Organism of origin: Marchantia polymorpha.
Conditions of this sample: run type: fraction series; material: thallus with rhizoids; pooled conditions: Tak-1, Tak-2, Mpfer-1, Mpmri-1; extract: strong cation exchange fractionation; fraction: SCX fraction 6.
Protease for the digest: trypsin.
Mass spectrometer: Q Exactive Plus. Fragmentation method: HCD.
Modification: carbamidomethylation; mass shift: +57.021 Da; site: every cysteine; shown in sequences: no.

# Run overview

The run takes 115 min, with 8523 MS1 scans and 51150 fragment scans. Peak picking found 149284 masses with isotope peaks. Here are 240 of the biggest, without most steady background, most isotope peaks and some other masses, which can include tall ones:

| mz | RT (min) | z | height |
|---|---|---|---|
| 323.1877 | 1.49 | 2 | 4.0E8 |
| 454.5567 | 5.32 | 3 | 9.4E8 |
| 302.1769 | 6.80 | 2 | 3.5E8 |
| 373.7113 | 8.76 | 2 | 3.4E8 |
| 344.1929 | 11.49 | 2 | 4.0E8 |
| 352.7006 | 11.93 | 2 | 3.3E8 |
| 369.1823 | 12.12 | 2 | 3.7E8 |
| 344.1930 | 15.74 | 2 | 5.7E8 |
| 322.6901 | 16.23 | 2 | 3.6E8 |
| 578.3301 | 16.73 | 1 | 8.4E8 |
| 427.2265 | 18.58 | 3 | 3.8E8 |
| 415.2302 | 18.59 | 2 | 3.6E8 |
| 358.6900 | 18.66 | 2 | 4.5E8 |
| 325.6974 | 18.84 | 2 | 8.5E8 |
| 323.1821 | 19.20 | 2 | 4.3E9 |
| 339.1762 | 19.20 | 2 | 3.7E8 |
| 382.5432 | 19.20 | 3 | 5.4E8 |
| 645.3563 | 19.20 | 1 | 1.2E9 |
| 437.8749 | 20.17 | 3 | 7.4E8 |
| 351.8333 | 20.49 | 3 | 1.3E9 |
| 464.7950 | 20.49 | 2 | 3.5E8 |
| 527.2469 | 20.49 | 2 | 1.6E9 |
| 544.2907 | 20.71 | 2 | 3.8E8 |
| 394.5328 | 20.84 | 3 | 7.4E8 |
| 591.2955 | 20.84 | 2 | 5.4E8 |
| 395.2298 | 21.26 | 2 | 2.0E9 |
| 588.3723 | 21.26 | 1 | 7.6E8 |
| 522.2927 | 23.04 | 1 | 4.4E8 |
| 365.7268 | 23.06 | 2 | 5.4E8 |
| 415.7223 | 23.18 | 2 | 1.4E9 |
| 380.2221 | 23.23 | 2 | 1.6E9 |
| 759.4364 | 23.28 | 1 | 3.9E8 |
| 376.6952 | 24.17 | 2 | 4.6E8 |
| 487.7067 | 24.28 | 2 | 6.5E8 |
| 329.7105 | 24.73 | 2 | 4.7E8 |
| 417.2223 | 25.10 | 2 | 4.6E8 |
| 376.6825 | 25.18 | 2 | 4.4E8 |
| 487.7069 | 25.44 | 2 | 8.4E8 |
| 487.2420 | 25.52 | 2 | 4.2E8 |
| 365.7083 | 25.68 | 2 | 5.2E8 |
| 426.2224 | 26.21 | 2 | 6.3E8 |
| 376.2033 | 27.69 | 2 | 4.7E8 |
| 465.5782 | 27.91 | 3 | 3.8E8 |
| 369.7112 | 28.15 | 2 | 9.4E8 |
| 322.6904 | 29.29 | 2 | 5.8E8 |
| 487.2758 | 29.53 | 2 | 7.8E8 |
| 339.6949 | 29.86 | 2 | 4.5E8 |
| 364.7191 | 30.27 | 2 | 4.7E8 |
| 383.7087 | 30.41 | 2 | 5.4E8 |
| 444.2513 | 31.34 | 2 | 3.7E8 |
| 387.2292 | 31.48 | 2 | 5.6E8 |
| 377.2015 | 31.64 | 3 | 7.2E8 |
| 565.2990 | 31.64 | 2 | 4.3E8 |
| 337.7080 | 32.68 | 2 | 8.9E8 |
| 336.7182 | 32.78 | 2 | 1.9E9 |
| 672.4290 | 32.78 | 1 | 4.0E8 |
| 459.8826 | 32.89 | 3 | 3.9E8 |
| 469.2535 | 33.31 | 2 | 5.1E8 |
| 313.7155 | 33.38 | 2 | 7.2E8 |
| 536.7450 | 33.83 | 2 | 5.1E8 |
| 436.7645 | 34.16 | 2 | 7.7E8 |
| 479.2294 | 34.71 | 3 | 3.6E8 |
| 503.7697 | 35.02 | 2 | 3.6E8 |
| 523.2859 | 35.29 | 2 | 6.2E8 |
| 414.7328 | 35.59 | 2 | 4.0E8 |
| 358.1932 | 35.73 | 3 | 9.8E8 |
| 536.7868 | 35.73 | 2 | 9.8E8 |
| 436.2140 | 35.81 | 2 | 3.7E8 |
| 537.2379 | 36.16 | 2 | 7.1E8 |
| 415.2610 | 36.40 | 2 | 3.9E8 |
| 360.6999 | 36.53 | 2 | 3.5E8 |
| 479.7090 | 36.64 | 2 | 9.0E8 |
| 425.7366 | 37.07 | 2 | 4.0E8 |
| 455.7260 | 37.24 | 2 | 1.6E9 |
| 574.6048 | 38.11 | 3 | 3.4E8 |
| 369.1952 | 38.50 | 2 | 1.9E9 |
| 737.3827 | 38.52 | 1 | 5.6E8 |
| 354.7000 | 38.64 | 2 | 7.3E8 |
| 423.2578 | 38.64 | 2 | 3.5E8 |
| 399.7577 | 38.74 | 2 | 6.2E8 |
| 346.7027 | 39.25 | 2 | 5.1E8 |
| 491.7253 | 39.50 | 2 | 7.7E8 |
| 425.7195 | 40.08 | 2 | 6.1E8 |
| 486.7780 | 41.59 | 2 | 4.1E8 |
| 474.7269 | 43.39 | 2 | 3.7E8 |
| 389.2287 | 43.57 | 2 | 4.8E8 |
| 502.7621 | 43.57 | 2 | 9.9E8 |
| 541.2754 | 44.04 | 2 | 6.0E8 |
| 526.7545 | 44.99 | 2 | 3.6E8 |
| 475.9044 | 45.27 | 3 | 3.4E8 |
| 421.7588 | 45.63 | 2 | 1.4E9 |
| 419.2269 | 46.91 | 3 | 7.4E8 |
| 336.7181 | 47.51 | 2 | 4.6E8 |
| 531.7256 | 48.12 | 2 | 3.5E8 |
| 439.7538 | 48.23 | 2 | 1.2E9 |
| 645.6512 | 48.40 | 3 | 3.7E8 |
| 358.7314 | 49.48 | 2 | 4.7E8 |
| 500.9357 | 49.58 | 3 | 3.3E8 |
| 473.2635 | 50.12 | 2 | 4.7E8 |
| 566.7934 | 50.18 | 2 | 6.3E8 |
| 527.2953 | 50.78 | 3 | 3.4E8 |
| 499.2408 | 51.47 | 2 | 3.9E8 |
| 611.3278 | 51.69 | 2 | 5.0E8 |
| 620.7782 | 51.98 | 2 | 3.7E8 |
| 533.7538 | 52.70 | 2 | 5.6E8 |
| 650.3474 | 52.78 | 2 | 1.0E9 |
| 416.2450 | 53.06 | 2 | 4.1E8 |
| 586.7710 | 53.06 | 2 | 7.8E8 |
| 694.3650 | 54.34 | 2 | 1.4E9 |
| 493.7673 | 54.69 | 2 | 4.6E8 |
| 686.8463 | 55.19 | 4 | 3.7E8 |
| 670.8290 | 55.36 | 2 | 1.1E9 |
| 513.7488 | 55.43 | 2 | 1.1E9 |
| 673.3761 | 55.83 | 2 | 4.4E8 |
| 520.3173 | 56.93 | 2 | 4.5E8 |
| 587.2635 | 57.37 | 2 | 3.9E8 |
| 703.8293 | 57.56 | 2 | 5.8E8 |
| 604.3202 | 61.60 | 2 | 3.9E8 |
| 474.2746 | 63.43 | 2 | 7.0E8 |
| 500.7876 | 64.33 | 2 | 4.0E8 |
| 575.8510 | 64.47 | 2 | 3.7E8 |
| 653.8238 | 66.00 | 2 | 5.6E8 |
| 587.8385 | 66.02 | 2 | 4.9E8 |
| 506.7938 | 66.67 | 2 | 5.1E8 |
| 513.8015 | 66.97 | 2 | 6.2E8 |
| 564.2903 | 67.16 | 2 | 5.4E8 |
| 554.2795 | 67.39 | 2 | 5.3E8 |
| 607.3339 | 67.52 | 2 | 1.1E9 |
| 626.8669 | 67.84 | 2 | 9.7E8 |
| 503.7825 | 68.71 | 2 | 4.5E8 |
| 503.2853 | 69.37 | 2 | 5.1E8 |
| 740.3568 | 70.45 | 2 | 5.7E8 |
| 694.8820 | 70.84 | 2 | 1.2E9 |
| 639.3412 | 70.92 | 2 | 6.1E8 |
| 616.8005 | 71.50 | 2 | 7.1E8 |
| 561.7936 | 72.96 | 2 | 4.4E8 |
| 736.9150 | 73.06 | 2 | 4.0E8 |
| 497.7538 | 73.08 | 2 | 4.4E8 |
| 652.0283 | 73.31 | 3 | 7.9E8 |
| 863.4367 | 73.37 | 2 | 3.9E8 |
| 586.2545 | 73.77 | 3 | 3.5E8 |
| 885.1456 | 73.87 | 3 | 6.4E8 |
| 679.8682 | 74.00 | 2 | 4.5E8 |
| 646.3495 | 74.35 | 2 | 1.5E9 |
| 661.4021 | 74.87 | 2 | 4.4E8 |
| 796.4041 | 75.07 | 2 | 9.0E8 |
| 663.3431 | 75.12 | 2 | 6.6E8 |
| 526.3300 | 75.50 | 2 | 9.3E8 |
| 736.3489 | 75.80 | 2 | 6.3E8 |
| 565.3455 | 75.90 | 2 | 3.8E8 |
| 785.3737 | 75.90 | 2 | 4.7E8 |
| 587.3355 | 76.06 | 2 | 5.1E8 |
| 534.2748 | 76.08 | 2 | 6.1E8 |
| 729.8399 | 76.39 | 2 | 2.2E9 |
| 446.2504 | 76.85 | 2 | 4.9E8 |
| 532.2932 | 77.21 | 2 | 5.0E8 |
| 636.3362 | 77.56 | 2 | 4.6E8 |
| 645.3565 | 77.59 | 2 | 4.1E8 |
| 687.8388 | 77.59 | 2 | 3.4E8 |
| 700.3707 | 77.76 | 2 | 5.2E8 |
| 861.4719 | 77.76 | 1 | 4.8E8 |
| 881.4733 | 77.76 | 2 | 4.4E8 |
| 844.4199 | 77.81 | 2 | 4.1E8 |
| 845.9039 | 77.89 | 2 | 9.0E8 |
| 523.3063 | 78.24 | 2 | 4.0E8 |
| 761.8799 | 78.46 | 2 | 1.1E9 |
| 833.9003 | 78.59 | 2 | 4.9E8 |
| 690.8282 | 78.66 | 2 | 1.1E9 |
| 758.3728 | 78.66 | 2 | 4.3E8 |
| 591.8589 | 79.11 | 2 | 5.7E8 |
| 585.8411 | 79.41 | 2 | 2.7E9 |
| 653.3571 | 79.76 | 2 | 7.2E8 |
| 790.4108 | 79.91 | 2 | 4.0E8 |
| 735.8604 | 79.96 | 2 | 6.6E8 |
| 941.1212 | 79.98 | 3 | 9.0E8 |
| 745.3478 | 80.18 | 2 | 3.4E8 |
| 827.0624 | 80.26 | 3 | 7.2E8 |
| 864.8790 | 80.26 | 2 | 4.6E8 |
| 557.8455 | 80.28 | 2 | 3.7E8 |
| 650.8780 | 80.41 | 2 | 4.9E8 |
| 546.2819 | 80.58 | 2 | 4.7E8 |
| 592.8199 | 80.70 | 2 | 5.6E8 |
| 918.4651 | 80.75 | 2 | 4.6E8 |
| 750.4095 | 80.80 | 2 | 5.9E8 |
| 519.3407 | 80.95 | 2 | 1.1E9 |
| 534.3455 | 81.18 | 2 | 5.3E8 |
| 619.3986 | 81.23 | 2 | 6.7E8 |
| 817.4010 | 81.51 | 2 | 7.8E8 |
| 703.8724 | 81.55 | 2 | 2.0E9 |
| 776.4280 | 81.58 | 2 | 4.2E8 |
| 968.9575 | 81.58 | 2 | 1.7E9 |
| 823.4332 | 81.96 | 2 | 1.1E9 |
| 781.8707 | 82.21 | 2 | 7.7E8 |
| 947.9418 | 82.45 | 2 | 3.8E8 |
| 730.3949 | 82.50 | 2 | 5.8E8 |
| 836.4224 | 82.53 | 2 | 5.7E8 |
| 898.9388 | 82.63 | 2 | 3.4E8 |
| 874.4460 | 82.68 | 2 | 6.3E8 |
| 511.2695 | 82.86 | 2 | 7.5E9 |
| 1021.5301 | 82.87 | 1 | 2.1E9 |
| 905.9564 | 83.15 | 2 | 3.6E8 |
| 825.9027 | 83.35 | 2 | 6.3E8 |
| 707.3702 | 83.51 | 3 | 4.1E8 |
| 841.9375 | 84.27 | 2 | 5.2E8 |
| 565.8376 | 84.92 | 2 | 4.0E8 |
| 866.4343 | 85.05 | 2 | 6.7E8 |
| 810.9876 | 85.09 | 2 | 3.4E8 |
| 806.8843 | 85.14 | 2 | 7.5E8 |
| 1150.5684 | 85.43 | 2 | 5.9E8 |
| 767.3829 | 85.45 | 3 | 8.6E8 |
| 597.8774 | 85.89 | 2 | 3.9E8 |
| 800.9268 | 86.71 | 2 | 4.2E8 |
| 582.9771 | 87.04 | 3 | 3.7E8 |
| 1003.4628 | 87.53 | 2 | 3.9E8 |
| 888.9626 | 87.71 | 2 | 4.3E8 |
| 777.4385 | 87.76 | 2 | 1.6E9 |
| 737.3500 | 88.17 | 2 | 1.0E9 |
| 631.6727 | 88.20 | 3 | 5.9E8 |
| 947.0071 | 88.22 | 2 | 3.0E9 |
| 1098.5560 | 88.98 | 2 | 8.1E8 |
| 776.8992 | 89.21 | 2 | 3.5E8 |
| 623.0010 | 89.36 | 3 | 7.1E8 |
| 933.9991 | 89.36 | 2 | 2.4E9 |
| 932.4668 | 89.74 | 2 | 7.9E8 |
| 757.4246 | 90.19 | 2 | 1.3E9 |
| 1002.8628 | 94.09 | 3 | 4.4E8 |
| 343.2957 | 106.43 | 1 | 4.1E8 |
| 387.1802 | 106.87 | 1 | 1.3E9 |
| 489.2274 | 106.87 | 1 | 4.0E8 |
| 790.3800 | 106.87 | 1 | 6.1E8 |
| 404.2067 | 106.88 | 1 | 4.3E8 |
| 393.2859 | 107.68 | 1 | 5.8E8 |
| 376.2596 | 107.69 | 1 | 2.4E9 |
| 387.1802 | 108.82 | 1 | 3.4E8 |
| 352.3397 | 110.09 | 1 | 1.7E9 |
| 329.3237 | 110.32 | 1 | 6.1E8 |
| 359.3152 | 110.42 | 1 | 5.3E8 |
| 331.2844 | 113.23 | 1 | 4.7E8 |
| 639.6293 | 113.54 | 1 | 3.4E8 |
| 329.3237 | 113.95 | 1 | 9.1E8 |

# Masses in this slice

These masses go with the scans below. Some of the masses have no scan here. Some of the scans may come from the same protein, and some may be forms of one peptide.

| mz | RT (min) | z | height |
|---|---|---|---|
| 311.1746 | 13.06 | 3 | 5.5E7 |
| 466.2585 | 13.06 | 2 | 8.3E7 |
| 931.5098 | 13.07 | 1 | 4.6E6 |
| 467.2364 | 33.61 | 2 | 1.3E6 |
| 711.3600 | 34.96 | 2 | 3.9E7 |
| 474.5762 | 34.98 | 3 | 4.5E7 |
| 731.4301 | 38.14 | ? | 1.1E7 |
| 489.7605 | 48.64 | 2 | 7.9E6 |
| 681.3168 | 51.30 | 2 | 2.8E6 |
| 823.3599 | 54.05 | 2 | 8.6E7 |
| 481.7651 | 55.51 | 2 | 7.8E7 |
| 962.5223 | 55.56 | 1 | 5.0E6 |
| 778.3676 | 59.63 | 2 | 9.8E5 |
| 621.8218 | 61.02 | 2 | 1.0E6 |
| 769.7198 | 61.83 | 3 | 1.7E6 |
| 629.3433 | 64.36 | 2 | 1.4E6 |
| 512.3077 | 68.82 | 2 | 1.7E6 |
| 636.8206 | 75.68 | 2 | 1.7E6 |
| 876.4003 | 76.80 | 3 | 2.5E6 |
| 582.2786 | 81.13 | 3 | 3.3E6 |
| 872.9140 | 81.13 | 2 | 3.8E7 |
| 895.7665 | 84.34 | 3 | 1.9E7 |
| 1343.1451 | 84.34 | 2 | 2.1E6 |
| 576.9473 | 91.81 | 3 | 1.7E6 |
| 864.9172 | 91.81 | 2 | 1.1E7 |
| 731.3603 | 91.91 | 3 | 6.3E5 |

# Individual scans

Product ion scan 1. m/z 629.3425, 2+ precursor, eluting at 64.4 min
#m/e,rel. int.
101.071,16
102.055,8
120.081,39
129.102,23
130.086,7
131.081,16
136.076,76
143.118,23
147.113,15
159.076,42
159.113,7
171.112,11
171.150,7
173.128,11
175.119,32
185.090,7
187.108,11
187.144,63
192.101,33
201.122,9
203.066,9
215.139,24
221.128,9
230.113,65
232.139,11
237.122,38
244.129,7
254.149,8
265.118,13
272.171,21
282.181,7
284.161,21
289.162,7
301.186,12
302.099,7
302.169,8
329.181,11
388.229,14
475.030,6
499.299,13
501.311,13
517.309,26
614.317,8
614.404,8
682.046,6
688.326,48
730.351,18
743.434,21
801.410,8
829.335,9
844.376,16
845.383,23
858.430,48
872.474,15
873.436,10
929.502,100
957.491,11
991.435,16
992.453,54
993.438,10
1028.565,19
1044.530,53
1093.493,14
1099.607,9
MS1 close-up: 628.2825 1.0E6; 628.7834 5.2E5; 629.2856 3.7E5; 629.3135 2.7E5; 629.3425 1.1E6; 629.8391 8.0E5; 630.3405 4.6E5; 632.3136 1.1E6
Sequence: SAAVGEELLVNR
Estimated confidence: very high
From: Uncharacterized protein (AXG93_2278s1010, A0A176WHE1)
Peak assignments: 175.119 y1+ +R, 289.162 y2+ +N, 388.229 y3+ +V, 501.311 y4+ +L, 614.404 y5+ +L, 743.434 y6+ +E, 872.474 y7+ +E, 929.502 y8+ +G, 1028.565 y9+ +V, 1099.607 y10+ +A, 159.076 b2+ +SA, 230.113 b3+ +A, 329.181 b4+ +V, 131.081 a2+, 301.186 a4+, 102.055 imm(E)

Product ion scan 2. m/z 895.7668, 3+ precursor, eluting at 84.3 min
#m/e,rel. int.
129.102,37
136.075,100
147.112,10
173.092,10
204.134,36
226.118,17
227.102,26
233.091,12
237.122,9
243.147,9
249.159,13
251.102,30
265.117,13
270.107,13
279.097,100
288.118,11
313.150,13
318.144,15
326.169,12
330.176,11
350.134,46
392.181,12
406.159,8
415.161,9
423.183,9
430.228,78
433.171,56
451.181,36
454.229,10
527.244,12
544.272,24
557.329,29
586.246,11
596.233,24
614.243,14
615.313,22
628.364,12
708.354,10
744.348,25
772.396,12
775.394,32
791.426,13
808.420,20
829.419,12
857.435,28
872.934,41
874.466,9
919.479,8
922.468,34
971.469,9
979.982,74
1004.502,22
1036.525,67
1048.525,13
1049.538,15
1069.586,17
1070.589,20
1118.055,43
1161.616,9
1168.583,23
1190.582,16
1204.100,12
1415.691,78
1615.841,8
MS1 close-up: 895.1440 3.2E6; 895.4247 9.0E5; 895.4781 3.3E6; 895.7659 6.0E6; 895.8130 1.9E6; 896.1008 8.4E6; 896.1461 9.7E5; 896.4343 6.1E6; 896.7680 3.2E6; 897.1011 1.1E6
Sequence: YDATYIDVSNKPQWFLEANPEGK
Estimated confidence: very high
From: GST N-terminal domain-containing protein (AXG93_2884s1010, A0A176WL13)
Peak assignments: 147.112 y1+ +K, 204.134 y2+ +G, 430.228 y4+ +PE, 544.272 y5+ +N, 615.313 y6+ +A, 744.348 y7+ +E, 857.435 y8+ +L, 1004.502 y9+ +F, 1190.582 y10+ +W, 1415.691 y12+ +PQ, 708.354 y12++, 772.396 y13++ +K, 829.419 y14++ +N, 872.934 y15++ +S, 922.468 y16++ +V, 979.982 y17++ +D, 1036.525 y18++ +I, 1118.055 y19++ +Y, 1168.583 y20++ +T, 1204.100 y21++ +A, 279.097 b2+ +YD, 350.134 b3+ +A, 451.181 b4+ +T, 614.243 b5+ +Y, 971.469 b16++, 129.102 y1-H2O+, 527.244 y5-NH3+, 433.171 b4-H2O+, 596.233 b5-H2O+, 251.102 a2+, 423.183 a4+, 586.246 a5+, 173.092 AT internal, 226.118 PQ internal, 227.102 PE internal, 237.122 TY-CO internal, 243.147 NK internal, 265.117 TY internal, 270.107 DAT-H2O internal, 288.118 DAT internal, 330.176 SNK internal, 392.181 YID internal, 136.075 imm(Y)

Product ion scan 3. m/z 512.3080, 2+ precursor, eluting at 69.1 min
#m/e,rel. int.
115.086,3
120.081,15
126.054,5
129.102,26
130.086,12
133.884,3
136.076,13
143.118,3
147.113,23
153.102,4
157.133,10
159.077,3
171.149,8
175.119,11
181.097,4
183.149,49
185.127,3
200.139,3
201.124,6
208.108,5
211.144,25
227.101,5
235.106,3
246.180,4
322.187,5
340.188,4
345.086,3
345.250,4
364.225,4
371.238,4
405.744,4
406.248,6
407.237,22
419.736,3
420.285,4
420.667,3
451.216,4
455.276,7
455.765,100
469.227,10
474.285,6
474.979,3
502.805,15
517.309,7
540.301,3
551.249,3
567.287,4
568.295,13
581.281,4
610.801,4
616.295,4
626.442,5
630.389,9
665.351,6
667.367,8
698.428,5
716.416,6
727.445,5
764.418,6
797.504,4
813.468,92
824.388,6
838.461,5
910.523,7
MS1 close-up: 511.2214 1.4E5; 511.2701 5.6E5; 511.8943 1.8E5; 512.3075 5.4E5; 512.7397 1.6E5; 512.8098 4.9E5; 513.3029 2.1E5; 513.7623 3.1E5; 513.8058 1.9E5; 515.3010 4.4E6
Sequence: LPPELEVVK
Estimated confidence: very high
From: Uncharacterized protein (AXG93_3040s1270, A0A176VZU1)
Peak assignments: 147.113 y1+ +K, 246.180 y2+ +V, 345.250 y3+ +V, 716.416 y6+ +ELE, 813.468 y7+ +P, 407.237 y7++, 910.523 y8+ +P, 455.765 y8++, 211.144 b2+ +LP, 129.102 y1-H2O+, 130.086 y1-NH3+, 183.149 a2+, 227.101 PE internal, 340.188 PEL internal, 469.227 PELE internal, 568.295 PELEV internal, 665.351 PPELEV internal, 667.367 PELEVV internal

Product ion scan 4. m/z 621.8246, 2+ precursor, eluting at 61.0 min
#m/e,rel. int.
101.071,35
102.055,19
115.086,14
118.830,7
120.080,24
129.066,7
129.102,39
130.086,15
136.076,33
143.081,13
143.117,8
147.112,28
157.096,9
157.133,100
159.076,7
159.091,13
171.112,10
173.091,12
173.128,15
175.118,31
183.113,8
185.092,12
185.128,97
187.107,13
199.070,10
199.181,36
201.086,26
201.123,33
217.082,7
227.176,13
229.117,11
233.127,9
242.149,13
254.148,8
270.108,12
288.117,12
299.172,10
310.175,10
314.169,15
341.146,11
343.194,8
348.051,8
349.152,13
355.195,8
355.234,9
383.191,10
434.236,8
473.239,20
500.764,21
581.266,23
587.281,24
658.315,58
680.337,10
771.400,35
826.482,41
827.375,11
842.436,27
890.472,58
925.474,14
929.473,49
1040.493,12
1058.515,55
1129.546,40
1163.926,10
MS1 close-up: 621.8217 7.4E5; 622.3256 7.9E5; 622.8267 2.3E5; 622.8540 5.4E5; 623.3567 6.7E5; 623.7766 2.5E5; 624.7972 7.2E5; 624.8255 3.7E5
Sequence: IAESAIANYYK
Estimated confidence: very high
From: Protein kinase domain-containing protein (Mp_7g09760, A0AAF6BXW0)
Peak assignments: 147.112 y1+ +K, 310.175 y2+ +Y, 473.239 y3+ +Y, 587.281 y4+ +N, 658.315 y5+ +A, 771.400 y6+ +I, 842.436 y7+ +A, 929.473 y8+ +S, 1058.515 y9+ +E, 1129.546 y10+ +A, 185.128 b2+ +IA, 314.169 b3+ +E, 129.102 y1-H2O+, 130.086 y1-NH3+, 1040.493 y9-H2O+, 383.191 b4-H2O+, 157.133 a2+, 159.076 SA internal, 173.091 AE-CO internal, 199.070 ES-H2O internal, 201.086 AE internal, 217.082 ES internal, 270.108 AES-H2O internal, 288.117 AES internal, 299.172 IAN internal, 343.194 SAIA internal, 349.152 ANY internal, 102.055 imm(E), 136.076 imm(Y)

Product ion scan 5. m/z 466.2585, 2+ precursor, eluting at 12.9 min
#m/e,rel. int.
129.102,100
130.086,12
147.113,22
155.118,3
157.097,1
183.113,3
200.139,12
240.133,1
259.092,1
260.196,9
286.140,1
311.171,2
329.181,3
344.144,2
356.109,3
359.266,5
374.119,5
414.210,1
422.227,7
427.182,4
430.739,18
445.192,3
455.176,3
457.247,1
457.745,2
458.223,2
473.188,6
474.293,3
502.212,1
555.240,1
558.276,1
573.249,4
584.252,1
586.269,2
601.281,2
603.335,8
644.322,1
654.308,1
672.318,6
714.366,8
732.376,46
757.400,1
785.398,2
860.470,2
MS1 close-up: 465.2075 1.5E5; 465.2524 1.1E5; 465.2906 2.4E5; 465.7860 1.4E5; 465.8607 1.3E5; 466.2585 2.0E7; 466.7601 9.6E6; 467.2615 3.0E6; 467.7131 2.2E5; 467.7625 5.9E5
Sequence: AKEEDVIK
Estimated confidence: very high
From: GST N-terminal domain-containing protein (AXG93_2884s1010, A0A176WL13)
Peak assignments: 147.113 y1+ +K, 260.196 y2+ +I, 359.266 y3+ +V, 474.293 y4+ +D, 603.335 y5+ +E, 732.376 y6+ +E, 860.470 y7+ +K, 430.739 y7++, 200.139 b2+ +AK, 329.181 b3+ +E, 458.223 b4+ +E, 573.249 b5+ +D, 672.318 b6+ +V, 785.398 b7+ +I, 129.102 y1-H2O+, 130.086 y1-NH3+, 714.366 y6-H2O+, 422.227 y7-NH3++, 183.113 b2-NH3+, 311.171 b3-H2O+, 555.240 b5-H2O+, 654.308 b6-H2O+, 644.322 a6+, 457.247 p-H2O++, 457.745 p-NH3++, 259.092 EE internal, 344.144 EDV internal, 356.109 EED-H2O internal, 374.119 EED internal, 473.188 EEDV internal, 502.212 KEED internal

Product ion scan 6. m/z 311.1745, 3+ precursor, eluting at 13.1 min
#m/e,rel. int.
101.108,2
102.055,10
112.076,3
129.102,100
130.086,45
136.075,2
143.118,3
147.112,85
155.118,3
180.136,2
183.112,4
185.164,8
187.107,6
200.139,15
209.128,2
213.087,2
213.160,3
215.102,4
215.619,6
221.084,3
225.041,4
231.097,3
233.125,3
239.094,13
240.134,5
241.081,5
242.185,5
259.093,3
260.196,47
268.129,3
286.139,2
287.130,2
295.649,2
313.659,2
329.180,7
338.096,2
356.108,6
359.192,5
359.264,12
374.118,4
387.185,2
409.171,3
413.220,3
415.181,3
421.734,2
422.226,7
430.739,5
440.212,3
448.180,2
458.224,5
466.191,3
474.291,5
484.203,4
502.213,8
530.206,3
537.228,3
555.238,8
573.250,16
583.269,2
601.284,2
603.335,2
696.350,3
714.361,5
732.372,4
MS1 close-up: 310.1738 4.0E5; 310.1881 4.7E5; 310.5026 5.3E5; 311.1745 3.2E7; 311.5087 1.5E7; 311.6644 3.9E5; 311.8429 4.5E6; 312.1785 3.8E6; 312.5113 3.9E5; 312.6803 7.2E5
Same neutral mass as scan 5, at another charge and at about the same time. Shared peaks include scan 5's b5+, y1+, y2+, y3+, y4+, y5+, y6+ and y7++.
Sequence: AKEEDVIK
Estimated confidence: very high
From: GST N-terminal domain-containing protein (AXG93_2884s1010, A0A176WL13)
Peak assignments: 147.112 y1+ +K, 260.196 y2+ +I, 359.264 y3+ +V, 180.136 y3++, 474.291 y4+ +D, 603.335 y5+ +E, 732.372 y6+ +E, 430.739 y7++ +K, 200.139 b2+ +AK, 329.180 b3+ +E, 458.224 b4+ +E, 573.250 b5+ +D, 287.130 b5++, 129.102 y1-H2O+, 130.086 y1-NH3+, 242.185 y2-H2O+, 714.361 y6-H2O+, 421.734 y7-H2O++, 422.226 y7-NH3++, 183.112 b2-NH3+, 440.212 b4-H2O+, 555.238 b5-H2O+, 185.164 VI-CO internal, 187.107 DV-CO internal, 213.160 VI internal, 215.102 DV internal, 231.097 EE-CO internal, 241.081 EE-H2O internal, 259.093 EE internal, 356.108 EED-H2O internal, 374.118 EED internal, 387.185 KEE internal, 502.213 KEED internal, 101.108 imm(K), 102.055 imm(E)

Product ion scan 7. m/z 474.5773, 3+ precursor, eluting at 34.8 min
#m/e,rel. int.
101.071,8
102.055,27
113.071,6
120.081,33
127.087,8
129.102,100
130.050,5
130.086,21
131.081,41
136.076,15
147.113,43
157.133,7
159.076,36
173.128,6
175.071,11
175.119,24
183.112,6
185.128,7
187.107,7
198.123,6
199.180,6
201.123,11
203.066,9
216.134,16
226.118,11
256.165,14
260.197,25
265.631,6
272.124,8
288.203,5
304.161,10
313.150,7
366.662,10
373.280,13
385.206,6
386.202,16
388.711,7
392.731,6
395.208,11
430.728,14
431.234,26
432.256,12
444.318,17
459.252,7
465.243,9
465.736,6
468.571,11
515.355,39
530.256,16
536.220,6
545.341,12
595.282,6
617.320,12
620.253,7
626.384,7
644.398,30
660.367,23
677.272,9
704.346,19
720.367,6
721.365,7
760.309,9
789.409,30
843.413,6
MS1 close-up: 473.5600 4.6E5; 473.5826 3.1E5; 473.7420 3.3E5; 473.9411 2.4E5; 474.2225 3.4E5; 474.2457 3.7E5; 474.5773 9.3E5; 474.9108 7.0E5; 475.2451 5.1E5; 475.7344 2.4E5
Sequence: SKDSSDGTEAALLK
Estimated confidence: very high
From: GST N-terminal domain-containing protein (AXG93_2884s1010, A0A176WL13)
Peak assignments: 147.113 y1+ +K, 260.197 y2+ +L, 373.280 y3+ +L, 444.318 y4+ +A, 515.355 y5+ +A, 644.398 y6+ +E, 459.252 y9++ +DGT, 216.134 b2+ +SK, 620.253 b6+, 677.272 b7+ +G, 129.102 y1-H2O+, 130.086 y1-NH3+, 626.384 y6-H2O+, 392.731 y8-H2O++, 595.282 y12-NH3++, 198.123 b2-H2O+, 313.150 b3-H2O+, 760.309 b8-H2O+, 468.571 p-H2O+++, 256.165 AAL internal, 272.124 EAA internal, 385.206 EAAL internal, 102.055 imm(E)

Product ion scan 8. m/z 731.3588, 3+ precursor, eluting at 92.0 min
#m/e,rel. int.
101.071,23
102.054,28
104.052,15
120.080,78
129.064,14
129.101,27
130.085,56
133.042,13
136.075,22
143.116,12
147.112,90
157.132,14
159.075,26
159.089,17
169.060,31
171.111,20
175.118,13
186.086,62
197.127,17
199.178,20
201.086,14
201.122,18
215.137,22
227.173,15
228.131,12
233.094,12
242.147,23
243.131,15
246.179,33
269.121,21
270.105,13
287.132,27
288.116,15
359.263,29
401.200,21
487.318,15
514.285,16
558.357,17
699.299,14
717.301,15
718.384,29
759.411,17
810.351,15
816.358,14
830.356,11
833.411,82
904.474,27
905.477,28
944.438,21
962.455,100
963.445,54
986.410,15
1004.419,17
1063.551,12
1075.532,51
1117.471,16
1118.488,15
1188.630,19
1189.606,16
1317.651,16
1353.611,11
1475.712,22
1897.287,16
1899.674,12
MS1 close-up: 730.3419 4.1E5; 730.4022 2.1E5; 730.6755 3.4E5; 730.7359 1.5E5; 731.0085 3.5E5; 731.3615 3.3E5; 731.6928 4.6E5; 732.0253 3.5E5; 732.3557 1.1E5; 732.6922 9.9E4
Sequence: GQTMEGISAELLEDCAQLVK
Estimated confidence: very high
From: NFACT RNA-binding domain-containing protein (MARPO_0042s0036, A0A2R6X1K4)
Peak assignments: 147.112 y1+ +K, 246.179 y2+ +V, 359.263 y3+ +L, 487.318 y4+ +Q, 558.357 y5+ +A, 718.384 y6+ +C, 833.411 y7+ +D, 962.455 y8+ +E, 1075.532 y9+ +L, 1188.630 y10+ +L, 1317.651 y11+ +E, 1475.712 y13+ +SA, 186.086 b2+ +GQ, 287.132 b3+ +T, 1004.419 b10+, 129.101 y1-H2O+, 130.085 y1-NH3+, 944.438 y8-H2O+, 169.060 b2-NH3+, 269.121 b3-H2O+, 270.105 b3-NH3+, 699.299 b7-H2O+, 986.410 b10-H2O+, 143.116 GI-CO internal, 159.075 SA internal, 171.111 GI internal, 199.178 LL-CO internal, 201.086 AE internal, 201.122 IS internal, 215.137 EL-CO internal, 227.173 LL internal, 233.094 TM internal, 242.147 QL internal, 243.131 EL internal, 288.116 SAE internal, 401.200 ISAE internal, 101.071 imm(Q), 102.054 imm(E), 104.052 imm(M), 133.042 imm(C(cam))

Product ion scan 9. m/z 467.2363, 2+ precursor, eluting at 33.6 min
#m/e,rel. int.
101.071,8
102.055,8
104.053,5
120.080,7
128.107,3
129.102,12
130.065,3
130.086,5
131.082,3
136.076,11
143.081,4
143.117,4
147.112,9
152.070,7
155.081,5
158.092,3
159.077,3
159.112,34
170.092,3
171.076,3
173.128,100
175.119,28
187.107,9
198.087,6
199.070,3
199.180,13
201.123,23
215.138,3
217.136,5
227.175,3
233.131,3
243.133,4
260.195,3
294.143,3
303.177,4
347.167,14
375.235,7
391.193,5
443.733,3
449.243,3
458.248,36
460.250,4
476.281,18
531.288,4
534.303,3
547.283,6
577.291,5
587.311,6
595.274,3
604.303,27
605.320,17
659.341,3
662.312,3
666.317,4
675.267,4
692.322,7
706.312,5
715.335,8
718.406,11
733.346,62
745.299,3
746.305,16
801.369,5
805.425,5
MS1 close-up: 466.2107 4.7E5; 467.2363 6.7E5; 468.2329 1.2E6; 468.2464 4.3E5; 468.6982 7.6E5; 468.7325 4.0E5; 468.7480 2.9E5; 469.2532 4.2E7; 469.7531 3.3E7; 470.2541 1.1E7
Sequence: SIEGSLGDR
Estimated confidence: very high
From: Protein kinase domain-containing protein (Mp_7g09760, A0AAF6BXW0)
Peak assignments: 175.119 y1+ +R, 347.167 y3+ +GD, 460.250 y4+ +L, 547.283 y5+ +S, 604.303 y6+ +G, 733.346 y7+ +E, 201.123 b2+ +SI, 158.092 y1-NH3+, 294.143 y6-NH3++, 715.335 y7-H2O+, 173.128 a2+, 215.138 IE-CO internal, 243.133 IE internal, 102.055 imm(E)
Probably mixed in: QSLETSIR, 2+, precursor 467.25. Ions: 375.235 y3+, 476.281 y4+, 605.320 y5+, 718.406 y6+

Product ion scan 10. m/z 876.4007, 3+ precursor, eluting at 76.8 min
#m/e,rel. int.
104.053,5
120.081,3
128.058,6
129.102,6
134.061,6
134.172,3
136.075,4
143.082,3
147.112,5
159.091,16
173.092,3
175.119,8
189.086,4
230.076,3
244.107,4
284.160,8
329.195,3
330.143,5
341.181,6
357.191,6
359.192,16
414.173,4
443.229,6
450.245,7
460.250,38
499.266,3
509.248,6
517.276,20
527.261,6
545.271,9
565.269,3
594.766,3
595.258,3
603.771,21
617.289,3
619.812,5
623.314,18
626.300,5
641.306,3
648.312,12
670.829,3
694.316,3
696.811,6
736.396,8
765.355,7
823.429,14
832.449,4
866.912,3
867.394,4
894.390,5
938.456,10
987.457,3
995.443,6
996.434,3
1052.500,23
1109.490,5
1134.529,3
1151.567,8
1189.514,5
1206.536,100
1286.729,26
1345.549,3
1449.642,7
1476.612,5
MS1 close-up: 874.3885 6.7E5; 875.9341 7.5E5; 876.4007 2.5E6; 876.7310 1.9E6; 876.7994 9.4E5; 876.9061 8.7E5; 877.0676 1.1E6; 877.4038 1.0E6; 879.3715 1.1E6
Sequence: GKESVDEELADDGMVNDSLYPSTR
Estimated confidence: high
From: Uncharacterized protein (AXG93_3040s1270, A0A176VZU1)
Peak assignments: 175.119 y1+ +R, 460.250 y4+ +PST, 623.314 y5+ +Y, 736.396 y6+ +L, 823.429 y7+ +S, 938.456 y8+ +D, 1052.500 y9+ +N, 1151.567 y10+ +V, 987.457 b9+, 1476.612 b14+, 104.053 imm(M), 136.075 imm(Y)

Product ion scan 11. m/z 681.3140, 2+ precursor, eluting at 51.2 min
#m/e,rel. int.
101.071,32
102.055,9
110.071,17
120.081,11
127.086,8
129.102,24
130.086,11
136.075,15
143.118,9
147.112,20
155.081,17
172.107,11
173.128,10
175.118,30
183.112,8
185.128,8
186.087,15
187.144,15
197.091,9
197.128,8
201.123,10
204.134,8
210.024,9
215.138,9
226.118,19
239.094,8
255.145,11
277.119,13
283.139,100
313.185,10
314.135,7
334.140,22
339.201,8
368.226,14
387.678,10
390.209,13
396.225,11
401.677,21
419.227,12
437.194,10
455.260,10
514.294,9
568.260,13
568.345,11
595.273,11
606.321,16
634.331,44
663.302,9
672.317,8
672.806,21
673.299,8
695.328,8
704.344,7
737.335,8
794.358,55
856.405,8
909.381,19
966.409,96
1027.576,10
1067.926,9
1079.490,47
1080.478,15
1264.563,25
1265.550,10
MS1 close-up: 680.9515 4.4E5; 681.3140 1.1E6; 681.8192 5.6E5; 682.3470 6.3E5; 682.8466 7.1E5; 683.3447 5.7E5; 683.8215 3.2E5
Sequence: PGQLGDCPFSQR
Estimated confidence: very high
From: GST N-terminal domain-containing protein (AXG93_2884s1010, A0A176WL13)
Peak assignments: 175.118 y1+ +R, 390.209 y3+ +SQ, 634.331 y5+ +PF, 794.358 y6+ +C, 909.381 y7+ +D, 966.409 y8+ +G, 1079.490 y9+ +L, 1264.563 y11+ +GQ, 155.081 b2+ +PG, 283.139 b3+ +Q, 396.225 b4+ +L, 595.273 y10-H2O++, 127.086 a2+, 255.145 a3+, 368.226 a4+, 672.806 p-NH3++, 186.087 GQ internal, 101.071 imm(Q), 120.081 imm(F)

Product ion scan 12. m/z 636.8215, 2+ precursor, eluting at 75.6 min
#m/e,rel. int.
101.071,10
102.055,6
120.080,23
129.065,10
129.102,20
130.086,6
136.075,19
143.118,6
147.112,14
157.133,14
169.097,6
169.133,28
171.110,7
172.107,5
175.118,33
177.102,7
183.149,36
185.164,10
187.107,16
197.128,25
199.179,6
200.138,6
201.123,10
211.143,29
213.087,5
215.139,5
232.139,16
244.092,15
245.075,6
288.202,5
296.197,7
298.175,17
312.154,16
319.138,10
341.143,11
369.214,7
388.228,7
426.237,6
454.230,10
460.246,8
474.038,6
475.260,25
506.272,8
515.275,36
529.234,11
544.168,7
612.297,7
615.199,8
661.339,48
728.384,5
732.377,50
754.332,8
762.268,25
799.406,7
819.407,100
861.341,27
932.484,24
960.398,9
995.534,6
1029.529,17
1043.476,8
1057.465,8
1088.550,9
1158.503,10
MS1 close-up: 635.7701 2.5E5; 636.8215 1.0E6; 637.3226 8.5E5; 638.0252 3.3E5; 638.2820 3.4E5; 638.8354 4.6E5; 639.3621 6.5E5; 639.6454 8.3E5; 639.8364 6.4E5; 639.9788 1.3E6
Sequence: AGDPLSAWSAAAR
Estimated confidence: very high
From: Uncharacterized protein (AXG93_3040s1270, A0A176VZU1)
Peak assignments: 175.118 y1+ +R, 388.228 y4+ +AAA, 475.260 y5+ +S, 661.339 y6+ +W, 732.377 y7+ +A, 819.407 y8+ +S, 932.484 y9+ +L, 515.275 y10++ +P, 129.065 b2+ +AG, 244.092 b3+ +D, 341.143 b4+ +P, 454.230 b5+ +L, 612.297 b7+ +SA, 506.272 y10-H2O++, 101.071 a2+, 183.149 PL-CO internal, 201.123 LS internal, 211.143 PL internal, 213.087 DP internal, 298.175 PLS internal, 369.214 PLSA internal

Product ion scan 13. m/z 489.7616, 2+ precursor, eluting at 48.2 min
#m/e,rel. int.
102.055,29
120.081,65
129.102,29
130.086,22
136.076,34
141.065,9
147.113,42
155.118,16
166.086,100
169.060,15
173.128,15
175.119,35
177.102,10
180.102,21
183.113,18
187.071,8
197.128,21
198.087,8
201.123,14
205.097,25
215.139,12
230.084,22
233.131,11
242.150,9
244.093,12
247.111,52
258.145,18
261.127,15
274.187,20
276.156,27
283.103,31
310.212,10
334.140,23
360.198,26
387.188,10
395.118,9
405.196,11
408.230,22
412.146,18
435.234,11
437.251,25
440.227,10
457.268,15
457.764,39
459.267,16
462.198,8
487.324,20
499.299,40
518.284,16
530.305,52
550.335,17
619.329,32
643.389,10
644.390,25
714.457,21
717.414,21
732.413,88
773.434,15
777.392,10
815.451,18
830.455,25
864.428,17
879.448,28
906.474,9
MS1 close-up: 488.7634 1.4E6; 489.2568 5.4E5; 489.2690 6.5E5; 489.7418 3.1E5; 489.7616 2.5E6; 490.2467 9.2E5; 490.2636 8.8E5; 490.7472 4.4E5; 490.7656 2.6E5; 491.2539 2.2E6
Sequence: VM[Oxidation]LTLEEK
Estimated confidence: very high
From: GST N-terminal domain-containing protein (AXG93_2884s1010, A0A176WL13)
Peak assignments: 147.113 y1+ +K, 276.156 y2+ +E, 405.196 y3+ +E, 518.284 y4+ +L, 619.329 y5+ +T, 732.413 y6+ +L, 879.448 y7+ +M[Oxidation], 440.227 y7++, 247.111 b2+ +VM[Oxidation], 360.198 b3+ +L, 129.102 y1-H2O+, 130.086 y1-NH3+, 258.145 y2-H2O+, 387.188 y3-H2O+, 815.451 y7-CH4SO+, 408.230 y7-CH4SO++, 183.113 b2-CH4SO+, 457.764 p-CH4SO++, 457.268 LTLE internal, 102.055 imm(E)

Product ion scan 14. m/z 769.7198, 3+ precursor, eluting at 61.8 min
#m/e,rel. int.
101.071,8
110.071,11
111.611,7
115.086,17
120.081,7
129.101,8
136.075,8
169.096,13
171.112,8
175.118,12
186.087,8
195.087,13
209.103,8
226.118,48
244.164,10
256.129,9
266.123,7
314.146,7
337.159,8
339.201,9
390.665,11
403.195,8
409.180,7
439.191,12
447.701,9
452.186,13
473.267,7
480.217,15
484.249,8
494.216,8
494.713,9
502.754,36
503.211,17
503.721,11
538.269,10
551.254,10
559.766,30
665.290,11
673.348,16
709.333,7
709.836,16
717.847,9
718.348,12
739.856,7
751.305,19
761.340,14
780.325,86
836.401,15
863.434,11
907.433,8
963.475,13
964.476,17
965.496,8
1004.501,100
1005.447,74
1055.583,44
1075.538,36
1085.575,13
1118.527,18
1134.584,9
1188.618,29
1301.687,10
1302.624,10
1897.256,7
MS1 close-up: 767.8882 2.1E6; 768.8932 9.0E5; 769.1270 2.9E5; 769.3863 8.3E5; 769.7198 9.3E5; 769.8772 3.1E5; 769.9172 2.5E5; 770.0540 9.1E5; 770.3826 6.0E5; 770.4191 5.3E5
Sequence: HAEAAANDPQIIAPAYAETQPK at M+1
Estimated confidence: very high
From: Uncharacterized protein (AXG93_2278s1010, A0A176WHE1)
Peak assignments: 244.164 y2+ +PK, 473.267 y4+ +TQ, 673.348 y6+ +AE, 836.401 y7+ +Y, 907.433 y8+ +A, 1004.501 y9+ +P, 502.754 y9++, 1075.538 y10+ +A, 538.269 y10++, 1188.618 y11+ +I, 1301.687 y12+ +I, 209.103 b2+ +HA, 409.180 b4+ +EA, 480.217 b5+ +A, 551.254 b6+ +A, 665.290 b7+ +N, 780.325 b8+ +D, 390.665 b8++, 439.191 b9++ +P, 1005.447 b10+ +Q, 1118.527 b11+ +I, 559.766 b11++, 1302.624 b13+ +IA, 129.101 y1-H2O+, 494.216 b10-H2O++, 494.713 b10-NH3++, 169.096 AP internal, 186.087 AN internal, 226.118 PQ internal, 339.201 PQI internal, 403.195 APAY internal, 101.071 imm(Q), 110.071 imm(H), 136.075 imm(Y)

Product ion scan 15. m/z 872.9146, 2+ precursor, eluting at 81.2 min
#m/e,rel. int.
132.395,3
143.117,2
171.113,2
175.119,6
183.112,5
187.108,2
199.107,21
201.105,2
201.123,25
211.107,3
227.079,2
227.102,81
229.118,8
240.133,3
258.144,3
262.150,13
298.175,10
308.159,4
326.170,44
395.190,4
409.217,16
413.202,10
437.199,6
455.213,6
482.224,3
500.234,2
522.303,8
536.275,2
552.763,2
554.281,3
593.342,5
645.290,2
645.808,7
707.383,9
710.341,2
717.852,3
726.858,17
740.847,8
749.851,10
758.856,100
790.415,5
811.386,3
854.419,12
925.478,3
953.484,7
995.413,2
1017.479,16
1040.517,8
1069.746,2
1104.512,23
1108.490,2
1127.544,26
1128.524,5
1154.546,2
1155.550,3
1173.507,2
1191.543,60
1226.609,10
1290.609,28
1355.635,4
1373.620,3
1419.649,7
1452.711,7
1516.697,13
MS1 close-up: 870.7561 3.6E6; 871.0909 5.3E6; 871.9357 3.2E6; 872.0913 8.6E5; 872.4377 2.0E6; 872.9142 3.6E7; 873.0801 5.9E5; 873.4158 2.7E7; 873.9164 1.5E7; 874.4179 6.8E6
Sequence: EVPEVSSYM[Oxidation]NALFSR
Estimated confidence: very high
From: GST N-terminal domain-containing protein (AXG93_2884s1010, A0A176WL13)
Peak assignments: 175.119 y1+ +R, 262.150 y2+ +S, 409.217 y3+ +F, 522.303 y4+ +L, 593.342 y5+ +A, 707.383 y6+ +N, 854.419 y7+ +M[Oxidation], 1017.479 y8+ +Y, 1104.512 y9+ +S, 552.763 y9++, 1191.543 y10+ +S, 1290.609 y11+ +V, 645.808 y11++, 1419.649 y12+ +E, 1516.697 y13+ +P, 758.856 y13++, 229.118 b2+ +EV, 326.170 b3+ +P, 455.213 b4+ +E, 554.281 b5+ +V, 790.415 y7-CH4SO+, 953.484 y8-CH4SO+, 500.234 y8-H2O++, 1040.517 y9-CH4SO+, 1127.544 y10-CH4SO+, 1226.609 y11-CH4SO+, 1452.711 y13-CH4SO+, 726.858 y13-CH4SO++, 749.851 y13-H2O++, 211.107 b2-H2O+, 308.159 b3-H2O+, 437.199 b4-H2O+, 536.275 b5-H2O+, 201.123 a2+, 298.175 a3+, 187.108 VS internal, 199.107 PE-CO internal, 227.102 PE internal, 413.202 PEVS internal

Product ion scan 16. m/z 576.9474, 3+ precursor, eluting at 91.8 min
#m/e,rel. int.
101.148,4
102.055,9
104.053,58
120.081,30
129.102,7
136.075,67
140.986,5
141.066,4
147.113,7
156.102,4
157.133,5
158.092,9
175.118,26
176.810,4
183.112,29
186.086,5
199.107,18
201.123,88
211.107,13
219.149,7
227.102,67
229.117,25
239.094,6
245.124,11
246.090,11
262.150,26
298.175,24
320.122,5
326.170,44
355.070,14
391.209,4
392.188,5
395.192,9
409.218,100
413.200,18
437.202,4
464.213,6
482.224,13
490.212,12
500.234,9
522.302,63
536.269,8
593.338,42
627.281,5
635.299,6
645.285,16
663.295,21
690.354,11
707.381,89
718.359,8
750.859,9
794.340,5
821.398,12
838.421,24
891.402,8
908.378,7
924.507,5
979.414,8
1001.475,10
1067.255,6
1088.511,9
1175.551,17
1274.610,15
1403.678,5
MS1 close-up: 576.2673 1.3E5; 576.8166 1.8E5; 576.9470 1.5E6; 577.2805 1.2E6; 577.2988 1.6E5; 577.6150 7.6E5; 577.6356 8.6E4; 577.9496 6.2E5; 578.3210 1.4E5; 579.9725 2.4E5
Against scan 15, this peptide measures about 15.99 Da lighter. Recurring here: scan 15's b2+, b3+, y1+, y2+, y3+, y4+, y5+ and y6+. Shifted by that mass: scan 15's y7+ to 838.421, y8+ to 1001.475, y9+ to 1088.511, y10+ to 1175.551, y11+ to 1274.610.
Sequence: EVPEVSSYMNALFSR
Estimated confidence: very high
From: GST N-terminal domain-containing protein (AXG93_2884s1010, A0A176WL13)
Peak assignments: 175.118 y1+ +R, 262.150 y2+ +S, 409.218 y3+ +F, 522.302 y4+ +L, 593.338 y5+ +A, 707.381 y6+ +N, 838.421 y7+ +M, 1001.475 y8+ +Y, 1088.511 y9+ +S, 1175.551 y10+ +S, 1274.610 y11+ +V, 750.859 y13++ +PE, 229.117 b2+ +EV, 326.170 b3+ +P, 891.402 b8+, 158.092 y1-NH3+, 245.124 y2-NH3+, 391.209 y3-H2O+, 392.188 y3-NH3+, 690.354 y6-NH3+, 821.398 y7-NH3+, 211.107 b2-H2O+, 437.202 b4-H2O+, 536.269 b5-H2O+, 102.055 a1+, 201.123 a2+, 298.175 a3+, 186.086 NA internal, 199.107 PE-CO internal, 227.102 PE internal, 246.090 MN internal, 413.200 PEVS internal, 500.234 PEVSS internal, 663.295 PEVSSY internal, 104.053 imm(M), 120.081 imm(F), 136.075 imm(Y)

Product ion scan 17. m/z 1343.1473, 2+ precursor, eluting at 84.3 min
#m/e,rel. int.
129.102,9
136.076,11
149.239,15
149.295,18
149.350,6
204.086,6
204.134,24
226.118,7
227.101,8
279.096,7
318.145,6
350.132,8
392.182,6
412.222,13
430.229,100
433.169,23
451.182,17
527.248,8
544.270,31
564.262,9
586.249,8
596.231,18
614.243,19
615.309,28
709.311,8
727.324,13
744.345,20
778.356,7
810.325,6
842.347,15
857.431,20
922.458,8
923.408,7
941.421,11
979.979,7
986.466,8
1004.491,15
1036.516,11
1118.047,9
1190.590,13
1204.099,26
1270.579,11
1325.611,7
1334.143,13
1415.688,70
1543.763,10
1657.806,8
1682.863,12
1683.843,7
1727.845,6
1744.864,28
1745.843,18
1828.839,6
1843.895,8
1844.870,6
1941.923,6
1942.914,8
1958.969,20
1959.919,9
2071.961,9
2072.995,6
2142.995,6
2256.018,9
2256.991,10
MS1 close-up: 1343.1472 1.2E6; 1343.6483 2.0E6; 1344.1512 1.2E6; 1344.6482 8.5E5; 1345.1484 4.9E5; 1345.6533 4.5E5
The same neutral mass as scan 2, at another charge and at about the same time. The peaks in common include scan 2's y9+, y10+, y12+, y16++, y17++, y18++, y19++ and y21++.
Sequence: YDATYIDVSNKPQWFLEANPEGK
Estimated confidence: very high
From: GST N-terminal domain-containing protein (AXG93_2884s1010, A0A176WL13)
Peak assignments: 204.134 y2+ +GK, 430.229 y4+ +PE, 544.270 y5+ +N, 615.309 y6+ +A, 744.345 y7+ +E, 857.431 y8+ +L, 1004.491 y9+ +F, 1190.590 y10+ +W, 1415.688 y12+ +PQ, 1543.763 y13+ +K, 1657.806 y14+ +N, 1744.864 y15+ +S, 1843.895 y16+ +V, 922.458 y16++, 1958.969 y17+ +D, 979.979 y17++, 1036.516 y18++ +I, 1118.047 y19++ +Y, 1204.099 y21++ +AT, 279.096 b2+ +YD, 350.132 b3+ +A, 451.182 b4+ +T, 614.243 b5+ +Y, 727.324 b6+ +I, 842.347 b7+ +D, 941.421 b8+ +V, 1270.579 b11+ +SNK, 1828.839 b15+, 1941.923 b16+ +L, 2256.018 b19+ +EAN, 129.102 y1-H2O+, 412.222 y4-H2O+, 527.248 y5-NH3+, 1727.845 y15-NH3+, 433.169 b4-H2O+, 596.231 b5-H2O+, 709.311 b6-H2O+, 923.408 b8-H2O+, 586.249 a5+, 1334.143 p-H2O++, 226.118 PQ internal, 227.101 PE internal, 392.182 YID internal, 136.076 imm(Y), 1942.914 b16+ isotope

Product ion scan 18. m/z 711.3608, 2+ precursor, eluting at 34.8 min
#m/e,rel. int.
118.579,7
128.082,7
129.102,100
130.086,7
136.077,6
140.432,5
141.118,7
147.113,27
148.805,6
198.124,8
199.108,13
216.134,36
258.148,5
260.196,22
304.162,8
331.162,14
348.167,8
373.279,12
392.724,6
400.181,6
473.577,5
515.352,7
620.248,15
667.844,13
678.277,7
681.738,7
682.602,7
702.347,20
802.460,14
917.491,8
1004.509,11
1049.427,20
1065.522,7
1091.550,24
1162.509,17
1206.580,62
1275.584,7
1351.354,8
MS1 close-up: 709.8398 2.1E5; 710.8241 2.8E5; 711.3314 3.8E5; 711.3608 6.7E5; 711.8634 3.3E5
Same neutral mass as scan 7, in a different charge state and at about the same time. Shared peaks include scan 7's b2+, b6+, y1+, y2+, y3+ and y5+.
Sequence: SKDSSDGTEAALLK
Estimated confidence: very high
From: GST N-terminal domain-containing protein (AXG93_2884s1010, A0A176WL13)
Peak assignments: 147.113 y1+ +K, 260.196 y2+ +L, 373.279 y3+ +L, 515.352 y5+ +AA, 802.460 y8+ +GTE, 917.491 y9+ +D, 1004.509 y10+ +S, 1091.550 y11+ +S, 1206.580 y12+ +D, 667.844 y13++ +K, 216.134 b2+ +SK, 331.162 b3+ +D, 620.248 b6+ +SSD, 1049.427 b11+, 1162.509 b12+ +L, 1275.584 b13+ +L, 129.102 y1-H2O+, 130.086 y1-NH3+, 392.724 y8-H2O++, 198.124 b2-H2O+, 199.108 b2-NH3+, 400.181 b4-H2O+, 702.347 p-H2O++

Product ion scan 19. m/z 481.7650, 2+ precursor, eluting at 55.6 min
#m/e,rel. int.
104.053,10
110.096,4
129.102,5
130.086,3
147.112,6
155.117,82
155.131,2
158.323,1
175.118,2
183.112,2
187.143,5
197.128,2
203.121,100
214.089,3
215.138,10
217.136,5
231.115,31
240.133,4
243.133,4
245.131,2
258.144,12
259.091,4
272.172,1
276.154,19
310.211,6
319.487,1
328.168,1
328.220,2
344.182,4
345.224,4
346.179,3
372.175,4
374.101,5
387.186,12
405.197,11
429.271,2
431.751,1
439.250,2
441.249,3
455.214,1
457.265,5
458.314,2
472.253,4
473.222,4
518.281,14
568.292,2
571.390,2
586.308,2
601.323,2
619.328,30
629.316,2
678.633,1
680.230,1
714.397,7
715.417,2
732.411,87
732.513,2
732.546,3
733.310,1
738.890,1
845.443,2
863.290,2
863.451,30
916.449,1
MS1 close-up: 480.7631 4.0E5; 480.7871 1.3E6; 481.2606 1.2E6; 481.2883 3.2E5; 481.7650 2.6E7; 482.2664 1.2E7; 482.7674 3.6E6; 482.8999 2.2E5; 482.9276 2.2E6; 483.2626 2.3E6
Compared with scan 13, this peptide measures about 15.99 Da lighter. Recurring here: scan 13's y1+, y2+, y3+, y4+, y5+ and y6+. Moved by the same mass: scan 13's b2+ to 231.115, y7+ to 863.451.
Sequence: VMLTLEEK
Estimated confidence: very high
From: GST N-terminal domain-containing protein (AXG93_2884s1010, A0A176WL13)
Peak assignments: 147.112 y1+ +K, 276.154 y2+ +E, 405.197 y3+ +E, 518.281 y4+ +L, 619.328 y5+ +T, 732.411 y6+ +L, 863.451 y7+ +M, 231.115 b2+ +VM, 129.102 y1-H2O+, 130.086 y1-NH3+, 258.144 y2-H2O+, 387.186 y3-H2O+, 601.323 y5-H2O+, 714.397 y6-H2O+, 845.443 y7-H2O+, 203.121 a2+, 187.143 LT-CO internal, 197.128 LT-H2O internal, 215.138 LT internal, 217.136 ML-CO internal, 243.133 LE internal, 245.131 ML internal, 259.091 EE internal, 310.211 LTL-H2O internal, 328.168 MLT-H2O internal, 328.220 LTL internal, 344.182 TLE internal, 346.179 MLT internal, 372.175 LEE internal, 457.265 LTLE internal, 473.222 TLEE internal, 104.053 imm(M)

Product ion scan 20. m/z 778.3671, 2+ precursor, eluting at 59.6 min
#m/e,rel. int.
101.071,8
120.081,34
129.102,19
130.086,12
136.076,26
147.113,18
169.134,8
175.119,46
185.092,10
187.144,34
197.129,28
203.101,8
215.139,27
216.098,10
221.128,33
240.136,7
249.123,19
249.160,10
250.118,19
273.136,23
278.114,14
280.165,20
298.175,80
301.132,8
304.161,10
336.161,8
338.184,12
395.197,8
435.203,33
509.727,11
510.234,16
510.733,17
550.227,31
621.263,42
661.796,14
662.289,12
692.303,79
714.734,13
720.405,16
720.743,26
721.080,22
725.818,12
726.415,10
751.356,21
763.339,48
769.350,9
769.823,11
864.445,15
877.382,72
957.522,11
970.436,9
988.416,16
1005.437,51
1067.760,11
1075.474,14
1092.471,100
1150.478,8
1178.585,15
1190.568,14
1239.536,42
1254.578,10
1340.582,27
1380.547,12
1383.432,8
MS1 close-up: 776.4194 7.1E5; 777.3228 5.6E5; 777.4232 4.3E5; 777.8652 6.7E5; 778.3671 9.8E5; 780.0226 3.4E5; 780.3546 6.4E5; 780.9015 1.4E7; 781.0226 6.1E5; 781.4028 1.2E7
Sequence: LTTFSQNAAADMER at M+1
Estimated confidence: very high
From: C-terminal processing peptidase (AXG93_1615s1320, A0A176VUJ2)
Peak assignments: 175.119 y1+ +R, 304.161 y2+ +E, 435.203 y3+ +M, 550.227 y4+ +D, 621.263 y5+ +A, 692.303 y6+ +A, 763.339 y7+ +A, 877.382 y8+ +N, 1005.437 y9+ +Q, 1092.471 y10+ +S, 1239.536 y11+ +F, 1340.582 y12+ +T, 215.139 b2+ +LT, 988.416 y9-NH3+, 661.796 y12-H2O++, 662.289 y12-NH3++, 197.129 b2-H2O+, 298.175 b3-H2O+, 187.144 a2+, 769.350 p-NH3++, 185.092 TT-H2O internal, 203.101 TT internal, 216.098 SQ internal, 221.128 TF-CO internal, 249.123 TF internal, 101.071 imm(Q), 120.081 imm(F)

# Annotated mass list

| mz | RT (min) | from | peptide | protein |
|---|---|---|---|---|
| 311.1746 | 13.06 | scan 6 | AKEEDVIK | GST N-terminal domain-containing protein (A0A176WL13) |
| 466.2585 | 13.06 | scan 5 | AKEEDVIK | GST N-terminal domain-containing protein (A0A176WL13) |
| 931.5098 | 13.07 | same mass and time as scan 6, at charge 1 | AKEEDVIK | GST N-terminal domain-containing protein (A0A176WL13) |
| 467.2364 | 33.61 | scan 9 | SIEGSLGDR | Protein kinase domain-containing protein (A0AAF6BXW0) |
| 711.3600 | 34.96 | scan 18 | SKDSSDGTEAALLK | GST N-terminal domain-containing protein (A0A176WL13) |
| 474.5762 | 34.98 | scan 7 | SKDSSDGTEAALLK | GST N-terminal domain-containing protein (A0A176WL13) |
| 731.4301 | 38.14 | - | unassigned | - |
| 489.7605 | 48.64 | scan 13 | VM[Oxidation]LTLEEK | GST N-terminal domain-containing protein (A0A176WL13) |
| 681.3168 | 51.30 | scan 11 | PGQLGDCPFSQR | GST N-terminal domain-containing protein (A0A176WL13) |
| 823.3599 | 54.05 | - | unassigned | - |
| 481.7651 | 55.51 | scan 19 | VMLTLEEK | GST N-terminal domain-containing protein (A0A176WL13) |
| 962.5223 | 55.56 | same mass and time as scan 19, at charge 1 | VMLTLEEK | GST N-terminal domain-containing protein (A0A176WL13) |
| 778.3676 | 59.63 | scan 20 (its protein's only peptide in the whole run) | LTTFSQNAAADMER at M+1 | C-terminal processing peptidase (A0A176VUJ2) (rests on one peptide) |
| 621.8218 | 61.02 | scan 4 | IAESAIANYYK | Protein kinase domain-containing protein (A0AAF6BXW0) |
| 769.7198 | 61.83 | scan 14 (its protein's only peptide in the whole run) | HAEAAANDPQIIAPAYAETQPK at M+1 | Uncharacterized protein (A0A176WHE1) (rests on one peptide) |
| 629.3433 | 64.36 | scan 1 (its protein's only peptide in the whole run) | SAAVGEELLVNR | Uncharacterized protein (A0A176WHE1) (rests on one peptide) |
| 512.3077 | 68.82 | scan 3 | LPPELEVVK | Uncharacterized protein (A0A176VZU1) |
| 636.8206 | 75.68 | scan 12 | AGDPLSAWSAAAR | Uncharacterized protein (A0A176VZU1) |
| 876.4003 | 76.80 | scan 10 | GKESVDEELADDGMVNDSLYPSTR | Uncharacterized protein (A0A176VZU1) |
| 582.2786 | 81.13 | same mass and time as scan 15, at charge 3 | EVPEVSSYM[Oxidation]NALFSR | GST N-terminal domain-containing protein (A0A176WL13) |
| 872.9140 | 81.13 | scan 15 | EVPEVSSYM[Oxidation]NALFSR | GST N-terminal domain-containing protein (A0A176WL13) |
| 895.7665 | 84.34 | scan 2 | YDATYIDVSNKPQWFLEANPEGK | GST N-terminal domain-containing protein (A0A176WL13) |
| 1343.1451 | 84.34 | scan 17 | YDATYIDVSNKPQWFLEANPEGK | GST N-terminal domain-containing protein (A0A176WL13) |
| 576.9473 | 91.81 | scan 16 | EVPEVSSYMNALFSR | GST N-terminal domain-containing protein (A0A176WL13) |
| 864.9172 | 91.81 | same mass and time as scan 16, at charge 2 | EVPEVSSYMNALFSR | GST N-terminal domain-containing protein (A0A176WL13) |
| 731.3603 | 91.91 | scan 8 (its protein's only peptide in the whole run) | GQTMEGISAELLEDCAQLVK | NFACT RNA-binding domain-containing protein (A0A2R6X1K4) (rests on one peptide) |

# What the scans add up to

- Scans 1 and 14: 2 peptides of Uncharacterized protein (AXG93_2278s1010, A0A176WHE1). These scans cover residues 154-165 and 728-749 of its 761 residues.
- Scans 2, 5, 6, 7, 11, 13, 15, 16, 17, 18 and 19: 6 peptides of GST N-terminal domain-containing protein (AXG93_2884s1010, A0A176WL13). These scans cover residues 90-109, 113-135, 188-201, 251-265 and 273-280 of its 289 residues.
- Scans 3, 10 and 12: 3 peptides of Uncharacterized protein (AXG93_3040s1270, A0A176VZU1). These scans cover residues 457-469, 519-527 and 909-932 of its 1208 residues.
- Scans 4 and 9: 2 peptides of Protein kinase domain-containing protein (Mp_7g09760, A0AAF6BXW0). These scans cover residues 40-50 and 455-463 of its 911 residues.